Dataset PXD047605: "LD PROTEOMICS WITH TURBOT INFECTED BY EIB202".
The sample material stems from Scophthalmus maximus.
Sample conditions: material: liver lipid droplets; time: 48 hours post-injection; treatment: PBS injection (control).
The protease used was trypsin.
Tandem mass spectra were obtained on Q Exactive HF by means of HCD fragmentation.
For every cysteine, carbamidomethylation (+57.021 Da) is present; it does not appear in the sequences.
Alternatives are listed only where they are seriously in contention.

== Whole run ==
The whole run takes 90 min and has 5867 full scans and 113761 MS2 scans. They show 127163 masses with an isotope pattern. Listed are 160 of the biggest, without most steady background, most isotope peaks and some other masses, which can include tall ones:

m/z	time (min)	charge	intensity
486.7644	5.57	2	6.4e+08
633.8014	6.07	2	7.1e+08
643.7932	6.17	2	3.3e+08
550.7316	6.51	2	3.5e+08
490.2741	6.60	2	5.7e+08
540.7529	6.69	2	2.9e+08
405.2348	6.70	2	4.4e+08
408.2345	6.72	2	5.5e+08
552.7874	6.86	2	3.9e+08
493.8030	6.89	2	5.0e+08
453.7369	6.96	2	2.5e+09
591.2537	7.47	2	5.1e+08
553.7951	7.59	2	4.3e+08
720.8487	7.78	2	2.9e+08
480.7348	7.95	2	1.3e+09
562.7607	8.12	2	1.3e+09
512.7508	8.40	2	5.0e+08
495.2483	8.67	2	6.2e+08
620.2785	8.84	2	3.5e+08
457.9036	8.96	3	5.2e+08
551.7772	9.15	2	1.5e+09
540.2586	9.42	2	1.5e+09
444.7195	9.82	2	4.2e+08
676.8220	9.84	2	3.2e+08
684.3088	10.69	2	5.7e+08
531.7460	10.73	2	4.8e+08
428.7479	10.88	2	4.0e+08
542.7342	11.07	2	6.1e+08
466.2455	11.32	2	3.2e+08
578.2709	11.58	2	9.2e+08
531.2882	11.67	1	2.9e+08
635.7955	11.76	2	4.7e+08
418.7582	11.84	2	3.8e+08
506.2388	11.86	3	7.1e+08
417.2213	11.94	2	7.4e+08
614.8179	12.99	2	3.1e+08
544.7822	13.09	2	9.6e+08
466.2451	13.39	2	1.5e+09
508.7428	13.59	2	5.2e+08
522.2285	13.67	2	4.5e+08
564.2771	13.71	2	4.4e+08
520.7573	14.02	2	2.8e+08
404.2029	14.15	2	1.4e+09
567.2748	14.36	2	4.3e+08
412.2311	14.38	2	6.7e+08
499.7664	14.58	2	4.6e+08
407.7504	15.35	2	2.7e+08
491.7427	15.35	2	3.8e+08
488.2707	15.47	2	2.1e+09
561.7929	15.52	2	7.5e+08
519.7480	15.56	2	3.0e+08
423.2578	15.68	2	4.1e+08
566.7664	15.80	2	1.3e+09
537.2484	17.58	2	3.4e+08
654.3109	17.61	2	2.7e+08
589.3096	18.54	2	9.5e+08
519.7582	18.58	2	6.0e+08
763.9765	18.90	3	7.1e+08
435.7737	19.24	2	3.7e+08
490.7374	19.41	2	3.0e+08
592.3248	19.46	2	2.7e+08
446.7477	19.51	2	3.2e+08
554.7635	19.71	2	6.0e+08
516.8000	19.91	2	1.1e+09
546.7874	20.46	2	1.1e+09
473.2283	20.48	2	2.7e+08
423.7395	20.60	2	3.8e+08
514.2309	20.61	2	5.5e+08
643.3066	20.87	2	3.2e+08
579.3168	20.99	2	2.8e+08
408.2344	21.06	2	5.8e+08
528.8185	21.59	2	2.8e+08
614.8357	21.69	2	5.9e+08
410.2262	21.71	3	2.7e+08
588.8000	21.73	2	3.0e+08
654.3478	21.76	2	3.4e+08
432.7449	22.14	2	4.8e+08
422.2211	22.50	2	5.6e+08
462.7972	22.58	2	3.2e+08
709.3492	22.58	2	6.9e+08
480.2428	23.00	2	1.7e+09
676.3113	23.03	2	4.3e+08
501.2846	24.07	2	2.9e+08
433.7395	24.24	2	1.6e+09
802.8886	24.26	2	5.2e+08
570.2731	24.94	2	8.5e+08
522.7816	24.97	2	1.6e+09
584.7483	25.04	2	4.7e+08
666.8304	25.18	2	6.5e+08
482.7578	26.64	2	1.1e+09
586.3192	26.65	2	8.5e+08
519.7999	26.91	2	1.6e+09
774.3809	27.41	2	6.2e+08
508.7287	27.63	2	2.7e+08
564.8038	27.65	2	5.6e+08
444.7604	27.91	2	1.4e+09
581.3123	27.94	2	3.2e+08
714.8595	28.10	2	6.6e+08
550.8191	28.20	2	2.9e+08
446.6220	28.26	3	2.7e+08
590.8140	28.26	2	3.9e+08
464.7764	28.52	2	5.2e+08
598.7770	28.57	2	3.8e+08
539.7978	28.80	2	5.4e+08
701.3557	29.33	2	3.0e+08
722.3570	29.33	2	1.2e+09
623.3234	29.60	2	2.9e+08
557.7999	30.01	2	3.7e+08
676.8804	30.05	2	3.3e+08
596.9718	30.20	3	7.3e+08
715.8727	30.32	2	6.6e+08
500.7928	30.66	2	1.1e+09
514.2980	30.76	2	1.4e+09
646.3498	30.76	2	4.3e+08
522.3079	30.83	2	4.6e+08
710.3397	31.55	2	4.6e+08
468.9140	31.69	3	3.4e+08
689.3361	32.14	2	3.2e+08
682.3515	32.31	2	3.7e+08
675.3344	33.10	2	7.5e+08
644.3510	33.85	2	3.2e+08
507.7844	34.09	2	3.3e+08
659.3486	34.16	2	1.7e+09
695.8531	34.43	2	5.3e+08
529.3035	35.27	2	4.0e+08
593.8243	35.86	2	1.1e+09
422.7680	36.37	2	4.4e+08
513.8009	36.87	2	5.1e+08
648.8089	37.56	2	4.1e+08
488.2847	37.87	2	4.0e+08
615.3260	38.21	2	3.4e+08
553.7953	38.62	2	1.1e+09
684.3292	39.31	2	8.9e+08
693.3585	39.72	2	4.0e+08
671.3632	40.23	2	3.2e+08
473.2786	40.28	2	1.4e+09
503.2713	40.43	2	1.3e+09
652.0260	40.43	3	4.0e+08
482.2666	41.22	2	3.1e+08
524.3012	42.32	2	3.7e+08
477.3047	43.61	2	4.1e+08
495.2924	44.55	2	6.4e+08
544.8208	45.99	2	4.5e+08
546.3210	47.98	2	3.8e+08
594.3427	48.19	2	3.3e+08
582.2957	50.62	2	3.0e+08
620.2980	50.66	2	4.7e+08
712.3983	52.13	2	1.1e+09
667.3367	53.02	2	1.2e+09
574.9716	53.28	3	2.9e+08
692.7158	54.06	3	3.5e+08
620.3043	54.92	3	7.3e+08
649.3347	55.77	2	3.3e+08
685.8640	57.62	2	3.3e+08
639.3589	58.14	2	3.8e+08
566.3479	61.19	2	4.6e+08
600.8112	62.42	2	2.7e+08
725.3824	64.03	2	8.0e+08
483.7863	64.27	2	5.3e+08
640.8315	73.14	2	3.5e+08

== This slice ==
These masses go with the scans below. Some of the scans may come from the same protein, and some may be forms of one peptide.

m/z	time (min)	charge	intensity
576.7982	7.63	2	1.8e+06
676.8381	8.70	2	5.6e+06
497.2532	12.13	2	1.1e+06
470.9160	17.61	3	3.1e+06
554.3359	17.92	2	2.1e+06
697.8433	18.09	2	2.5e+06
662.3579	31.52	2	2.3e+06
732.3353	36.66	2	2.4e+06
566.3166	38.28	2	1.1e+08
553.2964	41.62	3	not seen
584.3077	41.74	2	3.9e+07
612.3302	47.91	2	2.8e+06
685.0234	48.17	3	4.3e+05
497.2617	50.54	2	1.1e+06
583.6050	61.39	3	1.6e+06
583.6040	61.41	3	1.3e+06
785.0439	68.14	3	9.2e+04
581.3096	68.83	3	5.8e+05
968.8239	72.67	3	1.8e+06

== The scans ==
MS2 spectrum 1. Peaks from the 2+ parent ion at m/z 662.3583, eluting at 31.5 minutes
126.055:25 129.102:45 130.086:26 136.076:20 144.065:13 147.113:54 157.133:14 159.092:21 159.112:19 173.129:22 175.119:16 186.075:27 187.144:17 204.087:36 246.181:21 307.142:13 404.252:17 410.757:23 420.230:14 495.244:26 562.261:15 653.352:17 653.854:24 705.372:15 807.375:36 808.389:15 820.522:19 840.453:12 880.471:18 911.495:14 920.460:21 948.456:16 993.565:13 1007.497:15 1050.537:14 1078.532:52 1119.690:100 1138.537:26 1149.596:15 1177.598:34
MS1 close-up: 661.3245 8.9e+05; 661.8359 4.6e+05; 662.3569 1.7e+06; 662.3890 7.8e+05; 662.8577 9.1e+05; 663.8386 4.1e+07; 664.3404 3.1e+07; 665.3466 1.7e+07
Peaks accounted for: 147.113 [y1 +K] | 246.181 [y2 +V] | 404.252 [y4 +SA] | 807.375 [b6] | 920.460 [b7 +I] | 1007.497 [b8 +S] | 1078.532 [b9 +A] | 1177.598 [b10 +V] | 129.102 [y1-H2O] | 130.086 [y1-NH3] | 1149.596 [y10-H2O] | 495.244 [b8-H2O 2+] | 1050.537 [a9] | 653.352 [precursor-H2O 2+] | 159.092 [Imm-W] | 653.854 [precursor-H2O 2+ isotope]
Leading candidate: RFESTWISAVK (0.99)
Source protein: Direct IAP-binding protein with low pI (LOC118299721, A0A8D3E7X3)

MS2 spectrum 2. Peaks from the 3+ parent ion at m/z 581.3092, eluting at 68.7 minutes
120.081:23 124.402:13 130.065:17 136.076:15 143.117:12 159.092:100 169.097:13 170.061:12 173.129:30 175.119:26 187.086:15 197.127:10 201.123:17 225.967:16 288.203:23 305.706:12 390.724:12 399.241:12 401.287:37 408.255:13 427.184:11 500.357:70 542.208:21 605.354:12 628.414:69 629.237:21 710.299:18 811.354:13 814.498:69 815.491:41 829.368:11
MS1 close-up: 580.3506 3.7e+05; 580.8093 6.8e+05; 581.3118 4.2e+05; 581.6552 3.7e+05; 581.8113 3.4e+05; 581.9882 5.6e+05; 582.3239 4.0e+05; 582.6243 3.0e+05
Peaks accounted for: 175.119 [y1 +R] | 288.203 [y2 +I] | 401.287 [y3 +I] | 500.357 [y4 +V] | 628.414 [y5 +Q] | 814.498 [y6 +W] | 201.123 [b2 +LS] | 399.241 [y6-NH3 2+] | 811.354 [b8-H2O] | 173.129 [a2] | 169.097 [int PA] | 427.184 [int PAEE] | 542.208 [int PAEED] | 159.092 [Imm-W]
Leading candidate: LSPAEEDSVWQVIIR (0.99)
Source protein: Direct IAP-binding protein with low pI (LOC118299721, A0A8D3E7X3)

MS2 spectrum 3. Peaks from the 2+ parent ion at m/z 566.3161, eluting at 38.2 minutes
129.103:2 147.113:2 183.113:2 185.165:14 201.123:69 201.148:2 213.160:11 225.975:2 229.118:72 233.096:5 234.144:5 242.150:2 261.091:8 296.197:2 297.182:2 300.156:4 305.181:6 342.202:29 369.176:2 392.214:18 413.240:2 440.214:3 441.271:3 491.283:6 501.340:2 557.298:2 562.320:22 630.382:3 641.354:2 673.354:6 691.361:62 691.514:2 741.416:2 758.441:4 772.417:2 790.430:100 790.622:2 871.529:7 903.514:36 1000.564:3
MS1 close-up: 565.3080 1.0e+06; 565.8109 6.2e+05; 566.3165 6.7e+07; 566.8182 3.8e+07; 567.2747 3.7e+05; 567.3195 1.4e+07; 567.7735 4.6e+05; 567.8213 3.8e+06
Peaks accounted for: 147.113 [y1 +K] | 234.144 [y2 +S] | 305.181 [y3 +A] | 392.214 [y4 +S] | 491.283 [y5 +V] | 562.320 [y6 +A] | 691.361 [y7 +E] | 790.430 [y8 +V] | 903.514 [y9 +I] | 229.118 [b2 +DL] | 342.202 [b3 +I] | 441.271 [b4 +V] | 641.354 [b6 +EA] | 129.103 [y1-H2O] | 673.354 [y7-H2O] | 772.417 [y8-H2O] | 201.123 [a2] | 185.165 [int IV-CO] | 213.160 [int IV] | 300.156 [int VEA] | 413.240 [int IVEA]
Leading candidate: DLIVEAVSASK (0.99)
Source protein: Histone H1 (SMAX5B_012257, A0A2U9B6V2)

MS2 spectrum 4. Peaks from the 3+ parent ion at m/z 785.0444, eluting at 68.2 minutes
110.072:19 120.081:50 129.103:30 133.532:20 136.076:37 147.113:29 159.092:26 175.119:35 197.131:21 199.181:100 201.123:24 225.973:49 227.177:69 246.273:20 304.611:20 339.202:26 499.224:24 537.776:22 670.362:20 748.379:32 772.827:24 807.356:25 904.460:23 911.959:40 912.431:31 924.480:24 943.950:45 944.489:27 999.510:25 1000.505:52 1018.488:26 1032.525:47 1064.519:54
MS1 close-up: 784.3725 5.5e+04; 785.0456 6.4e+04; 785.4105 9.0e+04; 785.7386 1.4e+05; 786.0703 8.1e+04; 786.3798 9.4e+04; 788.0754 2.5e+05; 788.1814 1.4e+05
Peaks accounted for: none made
Leading candidate: no reliable match

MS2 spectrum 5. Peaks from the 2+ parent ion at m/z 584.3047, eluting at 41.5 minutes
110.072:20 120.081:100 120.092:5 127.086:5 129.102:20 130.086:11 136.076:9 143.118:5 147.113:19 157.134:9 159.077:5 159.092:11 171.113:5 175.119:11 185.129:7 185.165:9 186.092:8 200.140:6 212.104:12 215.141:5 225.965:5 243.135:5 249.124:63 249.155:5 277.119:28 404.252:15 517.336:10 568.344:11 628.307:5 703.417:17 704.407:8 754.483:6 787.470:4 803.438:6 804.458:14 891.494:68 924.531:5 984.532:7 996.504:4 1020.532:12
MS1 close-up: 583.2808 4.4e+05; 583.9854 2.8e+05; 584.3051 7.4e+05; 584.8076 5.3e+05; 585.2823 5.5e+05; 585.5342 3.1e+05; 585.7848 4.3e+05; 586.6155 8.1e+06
Peaks accounted for: 147.113 [y1 +K] | 404.252 [y4 +SAV] | 517.336 [y5 +I] | 703.417 [y6 +W] | 804.458 [y7 +T] | 891.494 [y8 +S] | 1020.532 [y9 +E] | 277.119 [b2 +FE] | 129.102 [y1-H2O] | 130.086 [y1-NH3] | 249.124 [a2] | 143.118 [int AV-CO] | 159.077 [int SA] | 171.113 [int AV] | 120.081 [Imm-F] | 159.092 [Imm-W]
Leading candidate: FESTWISAVK (0.99)
Source protein: Direct IAP-binding protein with low pI (LOC118299721, A0A8D3E7X3)

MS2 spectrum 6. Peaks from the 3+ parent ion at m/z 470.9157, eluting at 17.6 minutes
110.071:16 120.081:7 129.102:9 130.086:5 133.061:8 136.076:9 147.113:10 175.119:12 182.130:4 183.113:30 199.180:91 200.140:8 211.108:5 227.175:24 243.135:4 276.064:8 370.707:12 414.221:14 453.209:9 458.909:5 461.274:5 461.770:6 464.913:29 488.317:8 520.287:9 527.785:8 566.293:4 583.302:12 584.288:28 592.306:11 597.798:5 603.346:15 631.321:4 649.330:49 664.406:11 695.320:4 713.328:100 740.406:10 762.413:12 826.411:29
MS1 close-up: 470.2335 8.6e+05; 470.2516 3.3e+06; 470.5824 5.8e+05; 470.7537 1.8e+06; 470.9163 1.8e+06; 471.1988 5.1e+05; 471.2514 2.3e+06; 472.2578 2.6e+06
Peaks accounted for: 175.119 [y1 +R] | 488.317 [y4 +SLI] | 603.346 [y5 +D] | 740.406 [y6 +H] | 370.707 [y6 2+] | 414.221 [y7 2+ +S] | 527.785 [y9 2+ +NL] | 592.306 [y10 2+ +E] | 583.302 [y10-H2O 2+] | 211.108 [b2-NH3] | 453.209 [b4-H2O] | 566.293 [b5-H2O] | 200.140 [a2] | 464.913 [precursor-H2O 3+] | 110.071 [Imm-H]
Leading candidate: QVENLSHDSLIR (0.99)
Source protein: Direct IAP-binding protein with low pI (LOC118299721, A0A8D3E7X3)

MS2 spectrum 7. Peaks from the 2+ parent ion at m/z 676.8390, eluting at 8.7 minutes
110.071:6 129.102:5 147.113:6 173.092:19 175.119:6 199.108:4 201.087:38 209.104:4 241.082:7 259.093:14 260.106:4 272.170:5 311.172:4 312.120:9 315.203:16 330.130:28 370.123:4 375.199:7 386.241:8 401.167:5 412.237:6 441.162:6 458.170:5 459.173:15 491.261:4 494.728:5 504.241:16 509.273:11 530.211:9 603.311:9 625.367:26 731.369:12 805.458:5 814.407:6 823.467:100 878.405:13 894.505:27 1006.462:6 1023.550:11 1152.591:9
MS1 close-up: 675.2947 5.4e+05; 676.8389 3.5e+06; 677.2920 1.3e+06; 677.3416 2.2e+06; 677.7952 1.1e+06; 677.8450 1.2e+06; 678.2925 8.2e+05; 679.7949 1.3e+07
Peaks accounted for: 147.113 [y1 +K] | 315.203 [y3 +PA] | 386.241 [y4 +A] | 625.367 [y7 +PAA] | 823.467 [y9 +PT] | 412.237 [y9 2+] | 894.505 [y10 +A] | 1023.550 [y11 +E] | 1152.591 [y12 +E] | 201.087 [b2 +AE] | 330.130 [b3 +E] | 459.173 [b4 +E] | 530.211 [b5 +A] | 129.102 [y1-H2O] | 805.458 [y9-H2O] | 312.120 [b3-H2O] | 441.162 [b4-H2O] | 173.092 [a2] | 199.108 [int PT] | 241.082 [int EE-H2O] | 259.093 [int EE] | 311.172 [int PAAA] | 509.273 [int PTPAAA]
Leading candidate: AEEEAPTPAAAPAK (0.99)
Source protein: Histone H1 (SMAX5B_012257, A0A2U9B6V2)
Probably mixed in: ESMQM[Oxidation]QVEAER/2 at m/z 677.29, with 175.119 [y1] | 375.199 [y3] | 504.241 [y4] | 603.311 [y5] | 731.369 [y6] | 878.405 [y7] | 1006.462 [y8]

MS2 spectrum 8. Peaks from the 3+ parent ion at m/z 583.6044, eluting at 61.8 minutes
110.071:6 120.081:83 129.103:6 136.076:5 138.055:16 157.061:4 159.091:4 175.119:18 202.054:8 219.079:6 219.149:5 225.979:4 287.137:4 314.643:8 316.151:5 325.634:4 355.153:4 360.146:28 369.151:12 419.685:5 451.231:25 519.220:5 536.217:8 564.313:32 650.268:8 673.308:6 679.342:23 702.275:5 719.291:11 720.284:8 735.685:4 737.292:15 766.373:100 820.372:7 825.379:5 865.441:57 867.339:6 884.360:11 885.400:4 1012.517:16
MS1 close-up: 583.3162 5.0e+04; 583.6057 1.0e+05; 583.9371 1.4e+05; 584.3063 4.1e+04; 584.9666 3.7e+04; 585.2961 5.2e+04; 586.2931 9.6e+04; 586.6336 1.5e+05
Peaks accounted for: 175.119 [y1 +R] | 451.231 [y3 +FE] | 564.313 [y4 +I] | 679.342 [y5 +D] | 766.373 [y6 +S] | 865.441 [y7 +V] | 1012.517 [y8 +F] | 219.079 [b2 +AM[Oxidation]] | 536.217 [b5 +GIM[Oxidation]] | 650.268 [b6 +N] | 737.292 [b7 +S] | 884.360 [b8 +F] | 287.137 [y2-NH3] | 719.291 [b7-H2O] | 867.339 [b8-NH3] | 316.151 [int SDI] | 120.081 [Imm-F]
Leading candidate: AM[Oxidation]GIM[Oxidation]NSFVSDIFER (0.99)
Source protein: Histone H1 (SMAX5B_012257, A0A2U9B6V2)

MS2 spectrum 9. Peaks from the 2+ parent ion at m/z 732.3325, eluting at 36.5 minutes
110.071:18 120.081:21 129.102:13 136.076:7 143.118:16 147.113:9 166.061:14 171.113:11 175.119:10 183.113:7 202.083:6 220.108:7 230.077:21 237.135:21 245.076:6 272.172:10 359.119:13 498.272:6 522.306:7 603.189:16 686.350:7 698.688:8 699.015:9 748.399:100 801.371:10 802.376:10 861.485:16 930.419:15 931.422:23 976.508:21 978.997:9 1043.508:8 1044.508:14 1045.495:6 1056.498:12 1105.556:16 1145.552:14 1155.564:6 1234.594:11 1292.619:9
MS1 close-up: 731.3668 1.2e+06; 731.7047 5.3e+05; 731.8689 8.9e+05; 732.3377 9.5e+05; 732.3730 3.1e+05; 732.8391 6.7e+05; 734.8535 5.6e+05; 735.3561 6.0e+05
Peaks accounted for: 175.119 [y1 +R] | 522.306 [y4 +AYL] | 748.399 [y6 +PE] | 861.485 [y7 +I] | 976.508 [y8 +D] | 1105.556 [y9 +E] | 1234.594 [y10 +E] | 230.077 [b2 +ND] | 359.119 [b3 +E] | 603.189 [b5 +ED] | 202.083 [a2] | 245.076 [int DE] | 136.076 [Imm-Y]
Leading candidate: NDEEDIPEAYLR (0.90)
Source protein: Direct IAP-binding protein with low pI (LOC118299721, A0A8D3E7X3)

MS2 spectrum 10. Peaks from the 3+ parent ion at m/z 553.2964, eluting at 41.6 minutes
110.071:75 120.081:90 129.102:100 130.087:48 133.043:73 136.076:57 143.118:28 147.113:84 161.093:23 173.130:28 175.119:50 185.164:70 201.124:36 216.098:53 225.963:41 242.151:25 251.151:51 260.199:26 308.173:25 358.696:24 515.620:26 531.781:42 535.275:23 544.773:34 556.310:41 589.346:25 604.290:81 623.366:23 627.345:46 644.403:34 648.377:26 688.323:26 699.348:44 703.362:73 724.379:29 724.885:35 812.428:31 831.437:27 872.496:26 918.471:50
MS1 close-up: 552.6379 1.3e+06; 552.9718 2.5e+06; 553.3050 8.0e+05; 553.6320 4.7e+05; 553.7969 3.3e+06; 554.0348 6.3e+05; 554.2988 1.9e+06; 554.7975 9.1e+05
Peaks accounted for: 147.113 [y1 +K] | 604.290 [y5] | 703.362 [y6 +V] | 216.098 [b2 +TN] | 556.310 [b5 +IQV] | 627.345 [b6 +A] | 129.102 [y1-H2O] | 130.087 [y1-NH3]
Leading candidate: TNIQVALSQVEEAQK (0.98)
Source protein: Direct IAP-binding protein with low pI (LOC118299721, A0A8D3E7X3)

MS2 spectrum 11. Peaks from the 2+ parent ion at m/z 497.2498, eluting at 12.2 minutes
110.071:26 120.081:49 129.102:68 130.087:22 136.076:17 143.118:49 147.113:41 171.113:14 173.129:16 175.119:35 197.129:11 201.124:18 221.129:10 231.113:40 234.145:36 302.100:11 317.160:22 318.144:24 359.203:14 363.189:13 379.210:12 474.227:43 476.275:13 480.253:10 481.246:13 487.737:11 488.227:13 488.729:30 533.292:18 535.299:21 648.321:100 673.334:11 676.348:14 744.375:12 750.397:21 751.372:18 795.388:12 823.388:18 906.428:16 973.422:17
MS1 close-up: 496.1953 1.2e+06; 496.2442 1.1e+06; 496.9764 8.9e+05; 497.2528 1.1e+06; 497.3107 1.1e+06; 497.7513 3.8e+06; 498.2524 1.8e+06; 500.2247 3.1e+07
Peaks accounted for: 147.113 [y1 +K] | 363.189 [y3 +SE] | 476.275 [y4 +I] | 676.348 [y6 +EA] | 823.388 [y7 +M[Oxidation]] | 171.113 [b2 +GL] | 318.144 [b3 +M[Oxidation]] | 129.102 [y1-H2O] | 130.087 [y1-NH3] | 143.118 [a2] | 488.729 [precursor-NH3 2+]
Leading candidate: GLM[Oxidation]EAISEK (0.98)
Source protein: Grainyhead-like transcription factor 1 (GRHL1, A0A8D3BFZ7)

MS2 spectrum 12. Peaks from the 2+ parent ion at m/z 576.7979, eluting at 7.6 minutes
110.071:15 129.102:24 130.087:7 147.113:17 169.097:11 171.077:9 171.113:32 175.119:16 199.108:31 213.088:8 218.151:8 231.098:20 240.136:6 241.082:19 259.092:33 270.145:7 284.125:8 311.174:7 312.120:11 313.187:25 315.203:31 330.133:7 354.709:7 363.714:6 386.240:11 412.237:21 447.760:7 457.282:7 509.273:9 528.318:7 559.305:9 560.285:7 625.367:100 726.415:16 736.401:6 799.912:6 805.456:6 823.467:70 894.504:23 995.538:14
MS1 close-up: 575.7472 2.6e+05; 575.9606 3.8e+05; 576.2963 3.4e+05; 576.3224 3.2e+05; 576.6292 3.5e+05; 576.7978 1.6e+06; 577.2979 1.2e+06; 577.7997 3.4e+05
Compared with scan 7, this peptide measures about 200.08 Da lighter. The peaks in common include scan 7's y1, y3, y4, y7, y9, y9 2+ and y10. Moved by the same mass: that scan's b4 to 259.092 (b2 here), b5 to 330.133 (b3 here).
Peaks accounted for: 147.113 [y1 +K] | 218.151 [y2 +A] | 315.203 [y3 +P] | 386.240 [y4 +A] | 457.282 [y5 +A] | 528.318 [y6 +A] | 625.367 [y7 +P] | 313.187 [y7 2+] | 726.415 [y8 +T] | 363.714 [y8 2+] | 823.467 [y9 +P] | 412.237 [y9 2+] | 894.504 [y10 +A] | 447.760 [y10 2+] | 259.092 [b2 +EE] | 330.133 [b3 +A] | 129.102 [y1-H2O] | 130.087 [y1-NH3] | 354.709 [y8-H2O 2+] | 805.456 [y9-H2O] | 241.082 [b2-H2O] | 312.120 [b3-H2O] | 231.098 [a2] | 169.097 [int AP] | 171.113 [int PT-CO] | 199.108 [int PT] | 240.136 [int PAA] | 270.145 [int APT] | 311.174 [int PAAA] | 509.273 [int PTPAAA]
Leading candidate: EEAPTPAAAPAK (0.99)
Source protein: Histone H1 (SMAX5B_012257, A0A2U9B6V2)

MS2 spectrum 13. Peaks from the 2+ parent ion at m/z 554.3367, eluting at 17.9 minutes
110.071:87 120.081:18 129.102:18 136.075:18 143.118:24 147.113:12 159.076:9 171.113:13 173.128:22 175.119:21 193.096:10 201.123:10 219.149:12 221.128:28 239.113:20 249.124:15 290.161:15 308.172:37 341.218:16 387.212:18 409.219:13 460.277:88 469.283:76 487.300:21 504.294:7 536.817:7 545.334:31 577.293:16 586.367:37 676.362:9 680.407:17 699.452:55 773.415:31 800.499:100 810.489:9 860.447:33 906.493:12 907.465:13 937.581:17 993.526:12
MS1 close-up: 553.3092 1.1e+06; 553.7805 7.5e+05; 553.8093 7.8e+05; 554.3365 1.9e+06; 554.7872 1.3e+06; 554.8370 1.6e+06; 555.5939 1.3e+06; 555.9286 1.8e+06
Peaks accounted for: 175.119 [y1 +R] | 487.300 [y4 +ALQ] | 586.367 [y5 +V] | 699.452 [y6 +L] | 800.499 [y7 +T] | 469.283 [y8 2+ +H] | 171.113 [b2 +AV] | 308.172 [b3 +H] | 409.219 [b4 +T] | 460.277 [y8-H2O 2+] | 290.161 [b3-H2O] | 504.294 [b5-H2O] | 143.118 [a2] | 545.334 [precursor-H2O 2+] | 239.113 [int HT] | 110.071 [Imm-H]
Leading candidate: AVHTLVALQR (0.99)
Source protein: Direct IAP-binding protein with low pI (LOC118299721, A0A8D3E7X3)

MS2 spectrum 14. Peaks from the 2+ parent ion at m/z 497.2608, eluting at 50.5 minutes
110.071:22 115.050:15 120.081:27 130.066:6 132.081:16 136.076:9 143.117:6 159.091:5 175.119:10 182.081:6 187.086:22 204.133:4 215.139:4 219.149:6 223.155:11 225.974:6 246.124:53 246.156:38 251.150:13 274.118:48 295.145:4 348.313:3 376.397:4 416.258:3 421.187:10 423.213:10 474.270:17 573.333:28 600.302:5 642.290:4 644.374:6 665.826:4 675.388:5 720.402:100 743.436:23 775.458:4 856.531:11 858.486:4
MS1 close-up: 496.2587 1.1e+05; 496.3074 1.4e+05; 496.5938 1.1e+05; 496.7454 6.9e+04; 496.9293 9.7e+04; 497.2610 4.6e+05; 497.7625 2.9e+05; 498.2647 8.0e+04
Peaks accounted for: 175.119 [y1 +R] | 246.156 [y2 +A] | 474.270 [y4 +ID] | 573.333 [y5 +V] | 720.402 [y6 +F] | 274.118 [b2 +SW] | 421.187 [b3 +F] | 246.124 [a2] | 120.081 [Imm-F] | 159.091 [Imm-W]
Leading candidate: SWFVIDAR (0.99)
Source protein: Large ribosomal subunit protein uL13m (MRPL13, A0A8D3DDA6)

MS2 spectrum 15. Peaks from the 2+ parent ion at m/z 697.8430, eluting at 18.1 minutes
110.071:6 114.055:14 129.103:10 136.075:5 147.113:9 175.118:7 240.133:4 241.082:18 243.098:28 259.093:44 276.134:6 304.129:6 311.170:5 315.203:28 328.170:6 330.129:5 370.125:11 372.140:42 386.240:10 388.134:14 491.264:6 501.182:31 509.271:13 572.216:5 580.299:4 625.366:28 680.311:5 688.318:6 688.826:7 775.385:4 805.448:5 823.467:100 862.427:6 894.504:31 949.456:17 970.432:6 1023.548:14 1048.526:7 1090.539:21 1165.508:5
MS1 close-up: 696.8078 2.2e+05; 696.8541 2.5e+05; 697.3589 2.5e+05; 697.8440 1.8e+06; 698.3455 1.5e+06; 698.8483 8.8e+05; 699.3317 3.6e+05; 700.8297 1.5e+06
Compared with scan 7, this peptide measures about 42.01 Da heavier. The peaks in common include that scan's y1, y3, y4, y7, y9, y10 and y11. Moved by the same mass: that scan's b2 to 243.098, b3 to 372.140, b4 to 501.182, b5 to 572.216.
Peaks accounted for: 147.113 [y1 +K] | 315.203 [y3 +PA] | 386.240 [y4 +A] | 625.366 [y7 +PAA] | 823.467 [y9 +PT] | 894.504 [y10 +A] | 1023.548 [y11 +E] | 114.055 [b1 +[Acetyl]-A] | 243.098 [b2 +E] | 372.140 [b3 +E] | 501.182 [b4 +E] | 572.216 [b5 +A] | 129.103 [y1-H2O] | 240.133 [int PAA] | 241.082 [int EE-H2O] | 259.093 [int EE] | 311.170 [int PAAA] | 330.129 [int EEA] | 370.125 [int EEE-H2O] | 388.134 [int EEE] | 509.271 [int PTPAAA]
Leading candidate: [Acetyl]-AEEEAPTPAAAPAK (0.99)
Source protein: Histone H1 (SMAX5B_012257, A0A2U9B6V2)

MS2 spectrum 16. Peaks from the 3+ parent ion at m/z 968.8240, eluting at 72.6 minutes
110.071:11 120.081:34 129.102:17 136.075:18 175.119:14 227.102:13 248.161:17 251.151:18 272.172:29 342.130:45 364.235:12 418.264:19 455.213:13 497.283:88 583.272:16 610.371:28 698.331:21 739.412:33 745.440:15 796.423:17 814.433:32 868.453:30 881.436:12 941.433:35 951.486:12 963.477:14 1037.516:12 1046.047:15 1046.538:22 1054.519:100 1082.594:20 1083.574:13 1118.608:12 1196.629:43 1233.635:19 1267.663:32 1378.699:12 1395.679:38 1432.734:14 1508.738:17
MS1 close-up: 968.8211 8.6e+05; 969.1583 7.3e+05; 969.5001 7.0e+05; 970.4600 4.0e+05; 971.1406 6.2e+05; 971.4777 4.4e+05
Peaks accounted for: 175.119 [y1 +R] | 272.172 [y2 +P] | 497.283 [y4 +PQ] | 610.371 [y5 +L] | 739.412 [y6 +E] | 868.453 [y7 +E] | 1082.594 [y9 +LT] | 1196.629 [y10 +N] | 1267.663 [y11 +A] | 1046.538 [y18 2+] | 1395.679 [y24 2+] | 251.151 [b2 +LH] | 364.235 [b3 +I] | 941.433 [b8] | 1054.519 [b9 +L] | 698.331 [b12 2+ +PED] | 1508.738 [b13 +I] | 951.486 [y8-H2O] | 1378.699 [y12-NH3] | 1037.516 [y18-H2O 2+] | 227.102 [int PE] | 342.130 [int PED] | 455.213 [int DELP] | 583.272 [int PEDIQ] | 110.071 [Imm-H] | 120.081 [Imm-F]
Leading candidate: LHIFADDELPEDIQANLTEELPQPR with an M+1 precursor (0.99)
Source protein: Large ribosomal subunit protein uL13m (MRPL13, A0A8D3DDA6)

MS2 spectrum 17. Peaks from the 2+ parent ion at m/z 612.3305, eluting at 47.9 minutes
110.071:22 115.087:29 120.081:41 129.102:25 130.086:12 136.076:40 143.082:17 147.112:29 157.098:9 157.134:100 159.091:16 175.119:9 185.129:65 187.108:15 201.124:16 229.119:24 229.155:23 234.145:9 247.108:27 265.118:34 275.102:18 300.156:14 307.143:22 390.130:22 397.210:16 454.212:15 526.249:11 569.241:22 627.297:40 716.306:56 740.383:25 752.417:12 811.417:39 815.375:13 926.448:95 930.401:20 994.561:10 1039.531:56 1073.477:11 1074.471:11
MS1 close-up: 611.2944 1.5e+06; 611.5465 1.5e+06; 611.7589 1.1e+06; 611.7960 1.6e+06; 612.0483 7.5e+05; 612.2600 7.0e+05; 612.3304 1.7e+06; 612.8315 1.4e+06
Peaks accounted for: 147.112 [y1 +K] | 234.145 [y2 +S] | 397.210 [y3 +Y] | 526.249 [y4 +E] | 627.297 [y5 +T] | 740.383 [y6 +I] | 811.417 [y7 +A] | 926.448 [y8 +D] | 1039.531 [y9 +I] | 185.129 [b2 +AL] | 129.102 [y1-H2O] | 130.086 [y1-NH3] | 157.134 [a2] | 201.124 [int ID-CO] | 229.119 [int ID] | 300.156 [int IDA] | 136.076 [Imm-Y]
Leading candidate: ALIDAITEYSK (0.99)
Source protein: Direct IAP-binding protein with low pI (LOC118299721, A0A8D3E7X3)

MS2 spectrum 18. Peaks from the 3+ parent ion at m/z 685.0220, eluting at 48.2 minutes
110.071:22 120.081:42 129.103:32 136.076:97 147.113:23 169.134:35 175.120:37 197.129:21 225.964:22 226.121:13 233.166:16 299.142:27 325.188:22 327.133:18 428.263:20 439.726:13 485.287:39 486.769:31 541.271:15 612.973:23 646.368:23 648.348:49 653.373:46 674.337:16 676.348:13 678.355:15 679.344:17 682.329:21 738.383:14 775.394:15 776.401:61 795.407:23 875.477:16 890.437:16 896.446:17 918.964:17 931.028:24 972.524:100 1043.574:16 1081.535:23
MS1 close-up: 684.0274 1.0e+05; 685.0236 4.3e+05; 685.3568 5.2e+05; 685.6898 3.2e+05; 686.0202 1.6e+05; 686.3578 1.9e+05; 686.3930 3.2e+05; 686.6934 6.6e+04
Peaks accounted for: 175.120 [y1 +R] | 428.263 [y4 +PGV] | 485.287 [y5 +G] | 648.348 [y6 +Y] | 776.401 [y7 +Q] | 875.477 [y8 +V] | 972.524 [y9 +P] | 486.769 [y9 2+] | 1043.574 [y10 +A] | 327.133 [b2 +YY] | 682.329 [b6] | 795.407 [b7 +L] | 896.446 [b8 +T] | 1081.535 [b10 +NA] | 299.142 [a2] | 679.344 [precursor-NH3 3+] | 169.134 [int PV-CO] | 197.129 [int PV] | 325.188 [int PVQ] | 136.076 [Imm-Y]
Leading candidate: YYQGGLLTNAPVQYGPGVR (0.99)
Source protein: Small ribosomal subunit protein uS2m (MRPS2, A0A2U9CG15)

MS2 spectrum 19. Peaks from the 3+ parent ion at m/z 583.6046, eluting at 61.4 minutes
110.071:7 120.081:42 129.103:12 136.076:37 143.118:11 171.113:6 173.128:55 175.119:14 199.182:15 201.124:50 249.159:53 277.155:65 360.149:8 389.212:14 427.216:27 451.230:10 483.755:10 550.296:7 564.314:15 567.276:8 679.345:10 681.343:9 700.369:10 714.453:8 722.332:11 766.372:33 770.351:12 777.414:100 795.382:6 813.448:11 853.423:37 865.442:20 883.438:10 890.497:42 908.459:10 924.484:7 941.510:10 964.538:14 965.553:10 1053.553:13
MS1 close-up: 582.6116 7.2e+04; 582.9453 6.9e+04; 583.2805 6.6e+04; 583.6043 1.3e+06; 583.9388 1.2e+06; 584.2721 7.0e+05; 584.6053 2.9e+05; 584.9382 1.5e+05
The same precursor as scan 8 and at about the same time. Recurring here: scan 8's y1, y3, y4, y5, y6 and y7.
Peaks accounted for: 175.119 [y1 +R] | 451.230 [y3 +FE] | 564.314 [y4 +I] | 679.345 [y5 +D] | 766.372 [y6 +S] | 865.442 [y7 +V] | 120.081 [Imm-F]
Leading candidate: AM[Oxidation]GIM[Oxidation]NSFVSDIFER (0.90)
Source protein: Histone H1 (SMAX5B_012257, A0A2U9B6V2)

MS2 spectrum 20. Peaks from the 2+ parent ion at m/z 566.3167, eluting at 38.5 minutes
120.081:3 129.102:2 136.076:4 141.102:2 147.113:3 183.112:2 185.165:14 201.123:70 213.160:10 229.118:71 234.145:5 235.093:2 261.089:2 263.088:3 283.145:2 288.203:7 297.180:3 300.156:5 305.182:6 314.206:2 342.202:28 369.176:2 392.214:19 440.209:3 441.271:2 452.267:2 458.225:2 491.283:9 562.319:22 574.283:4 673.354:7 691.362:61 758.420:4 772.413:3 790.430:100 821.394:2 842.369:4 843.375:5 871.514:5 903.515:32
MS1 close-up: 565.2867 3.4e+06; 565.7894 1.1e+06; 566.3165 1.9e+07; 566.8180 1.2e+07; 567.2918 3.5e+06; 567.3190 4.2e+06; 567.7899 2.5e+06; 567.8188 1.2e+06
The same precursor as scan 3 and at about the same time. The peaks in common include that scan's y2, y3, y4, y5, y6, y7, y8 and y9.
Peaks accounted for: 147.113 [y1 +K] | 234.145 [y2 +S] | 305.182 [y3 +A] | 392.214 [y4 +S] | 491.283 [y5 +V] | 562.319 [y6 +A] | 691.362 [y7 +E] | 790.430 [y8 +V] | 903.515 [y9 +I] | 229.118 [b2 +DL] | 342.202 [b3 +I] | 441.271 [b4 +V] | 129.102 [y1-H2O] | 673.354 [y7-H2O] | 772.413 [y8-H2O] | 201.123 [a2] | 314.206 [a3] | 185.165 [int IV-CO] | 213.160 [int IV] | 300.156 [int VEA]
Leading candidate: DLIVEAVSASK (0.99)
Source protein: Histone H1 (SMAX5B_012257, A0A2U9B6V2)

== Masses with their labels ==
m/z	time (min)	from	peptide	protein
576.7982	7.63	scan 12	EEAPTPAAAPAK	Histone H1 (A0A2U9B6V2)
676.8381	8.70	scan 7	AEEEAPTPAAAPAK	Histone H1 (A0A2U9B6V2)
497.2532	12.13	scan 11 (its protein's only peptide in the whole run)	GLM[Oxidation]EAISEK	GRHL1 (rests on one peptide)
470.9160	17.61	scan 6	QVENLSHDSLIR	Direct IAP-binding protein with low pI (A0A8D3E7X3)
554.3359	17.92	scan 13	AVHTLVALQR	Direct IAP-binding protein with low pI (A0A8D3E7X3)
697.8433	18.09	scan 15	[Acetyl]-AEEEAPTPAAAPAK	Histone H1 (A0A2U9B6V2)
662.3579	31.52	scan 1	RFESTWISAVK	Direct IAP-binding protein with low pI (A0A8D3E7X3)
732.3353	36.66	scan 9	NDEEDIPEAYLR	Direct IAP-binding protein with low pI (A0A8D3E7X3)
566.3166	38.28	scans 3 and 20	DLIVEAVSASK	Histone H1 (A0A2U9B6V2)
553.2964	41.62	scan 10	TNIQVALSQVEEAQK	Direct IAP-binding protein with low pI (A0A8D3E7X3)
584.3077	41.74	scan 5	FESTWISAVK	Direct IAP-binding protein with low pI (A0A8D3E7X3)
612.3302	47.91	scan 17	ALIDAITEYSK	Direct IAP-binding protein with low pI (A0A8D3E7X3)
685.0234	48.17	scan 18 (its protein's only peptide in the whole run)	YYQGGLLTNAPVQYGPGVR	MRPS2 (rests on one peptide)
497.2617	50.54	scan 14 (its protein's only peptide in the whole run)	SWFVIDAR	MRPL13 (rests on one peptide)
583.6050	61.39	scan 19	AM[Oxidation]GIM[Oxidation]NSFVSDIFER	Histone H1 (A0A2U9B6V2)
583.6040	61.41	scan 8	AM[Oxidation]GIM[Oxidation]NSFVSDIFER	Histone H1 (A0A2U9B6V2)
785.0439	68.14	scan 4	no label	-
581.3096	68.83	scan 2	LSPAEEDSVWQVIIR	Direct IAP-binding protein with low pI (A0A8D3E7X3)
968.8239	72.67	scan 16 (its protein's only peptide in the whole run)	LHIFADDELPEDIQANLTEELPQPR with an M+1 precursor	MRPL13 (rests on one peptide)

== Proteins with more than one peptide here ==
- Scans 1, 2, 5, 6, 9, 10, 13 and 17: 8 peptides of Direct IAP-binding protein with low pI (LOC118299721, A0A8D3E7X3). These scans cover residues 207-218, 238-258, 267-281, 295-305, 328-342 and 372-383 of its 385 residues.
- Scans 3, 7, 8, 12, 15, 19 and 20: 4 peptides of Histone H1 (SMAX5B_012257, A0A2U9B6V2). These scans cover residues 161-175, 248-261 and 284-294 of its 456 residues.
- Scans 14 and 16: 2 peptides of Large ribosomal subunit protein uL13m (MRPL13, A0A8D3DDA6). These scans cover residues 17-24 and 125-149 of its 187 residues.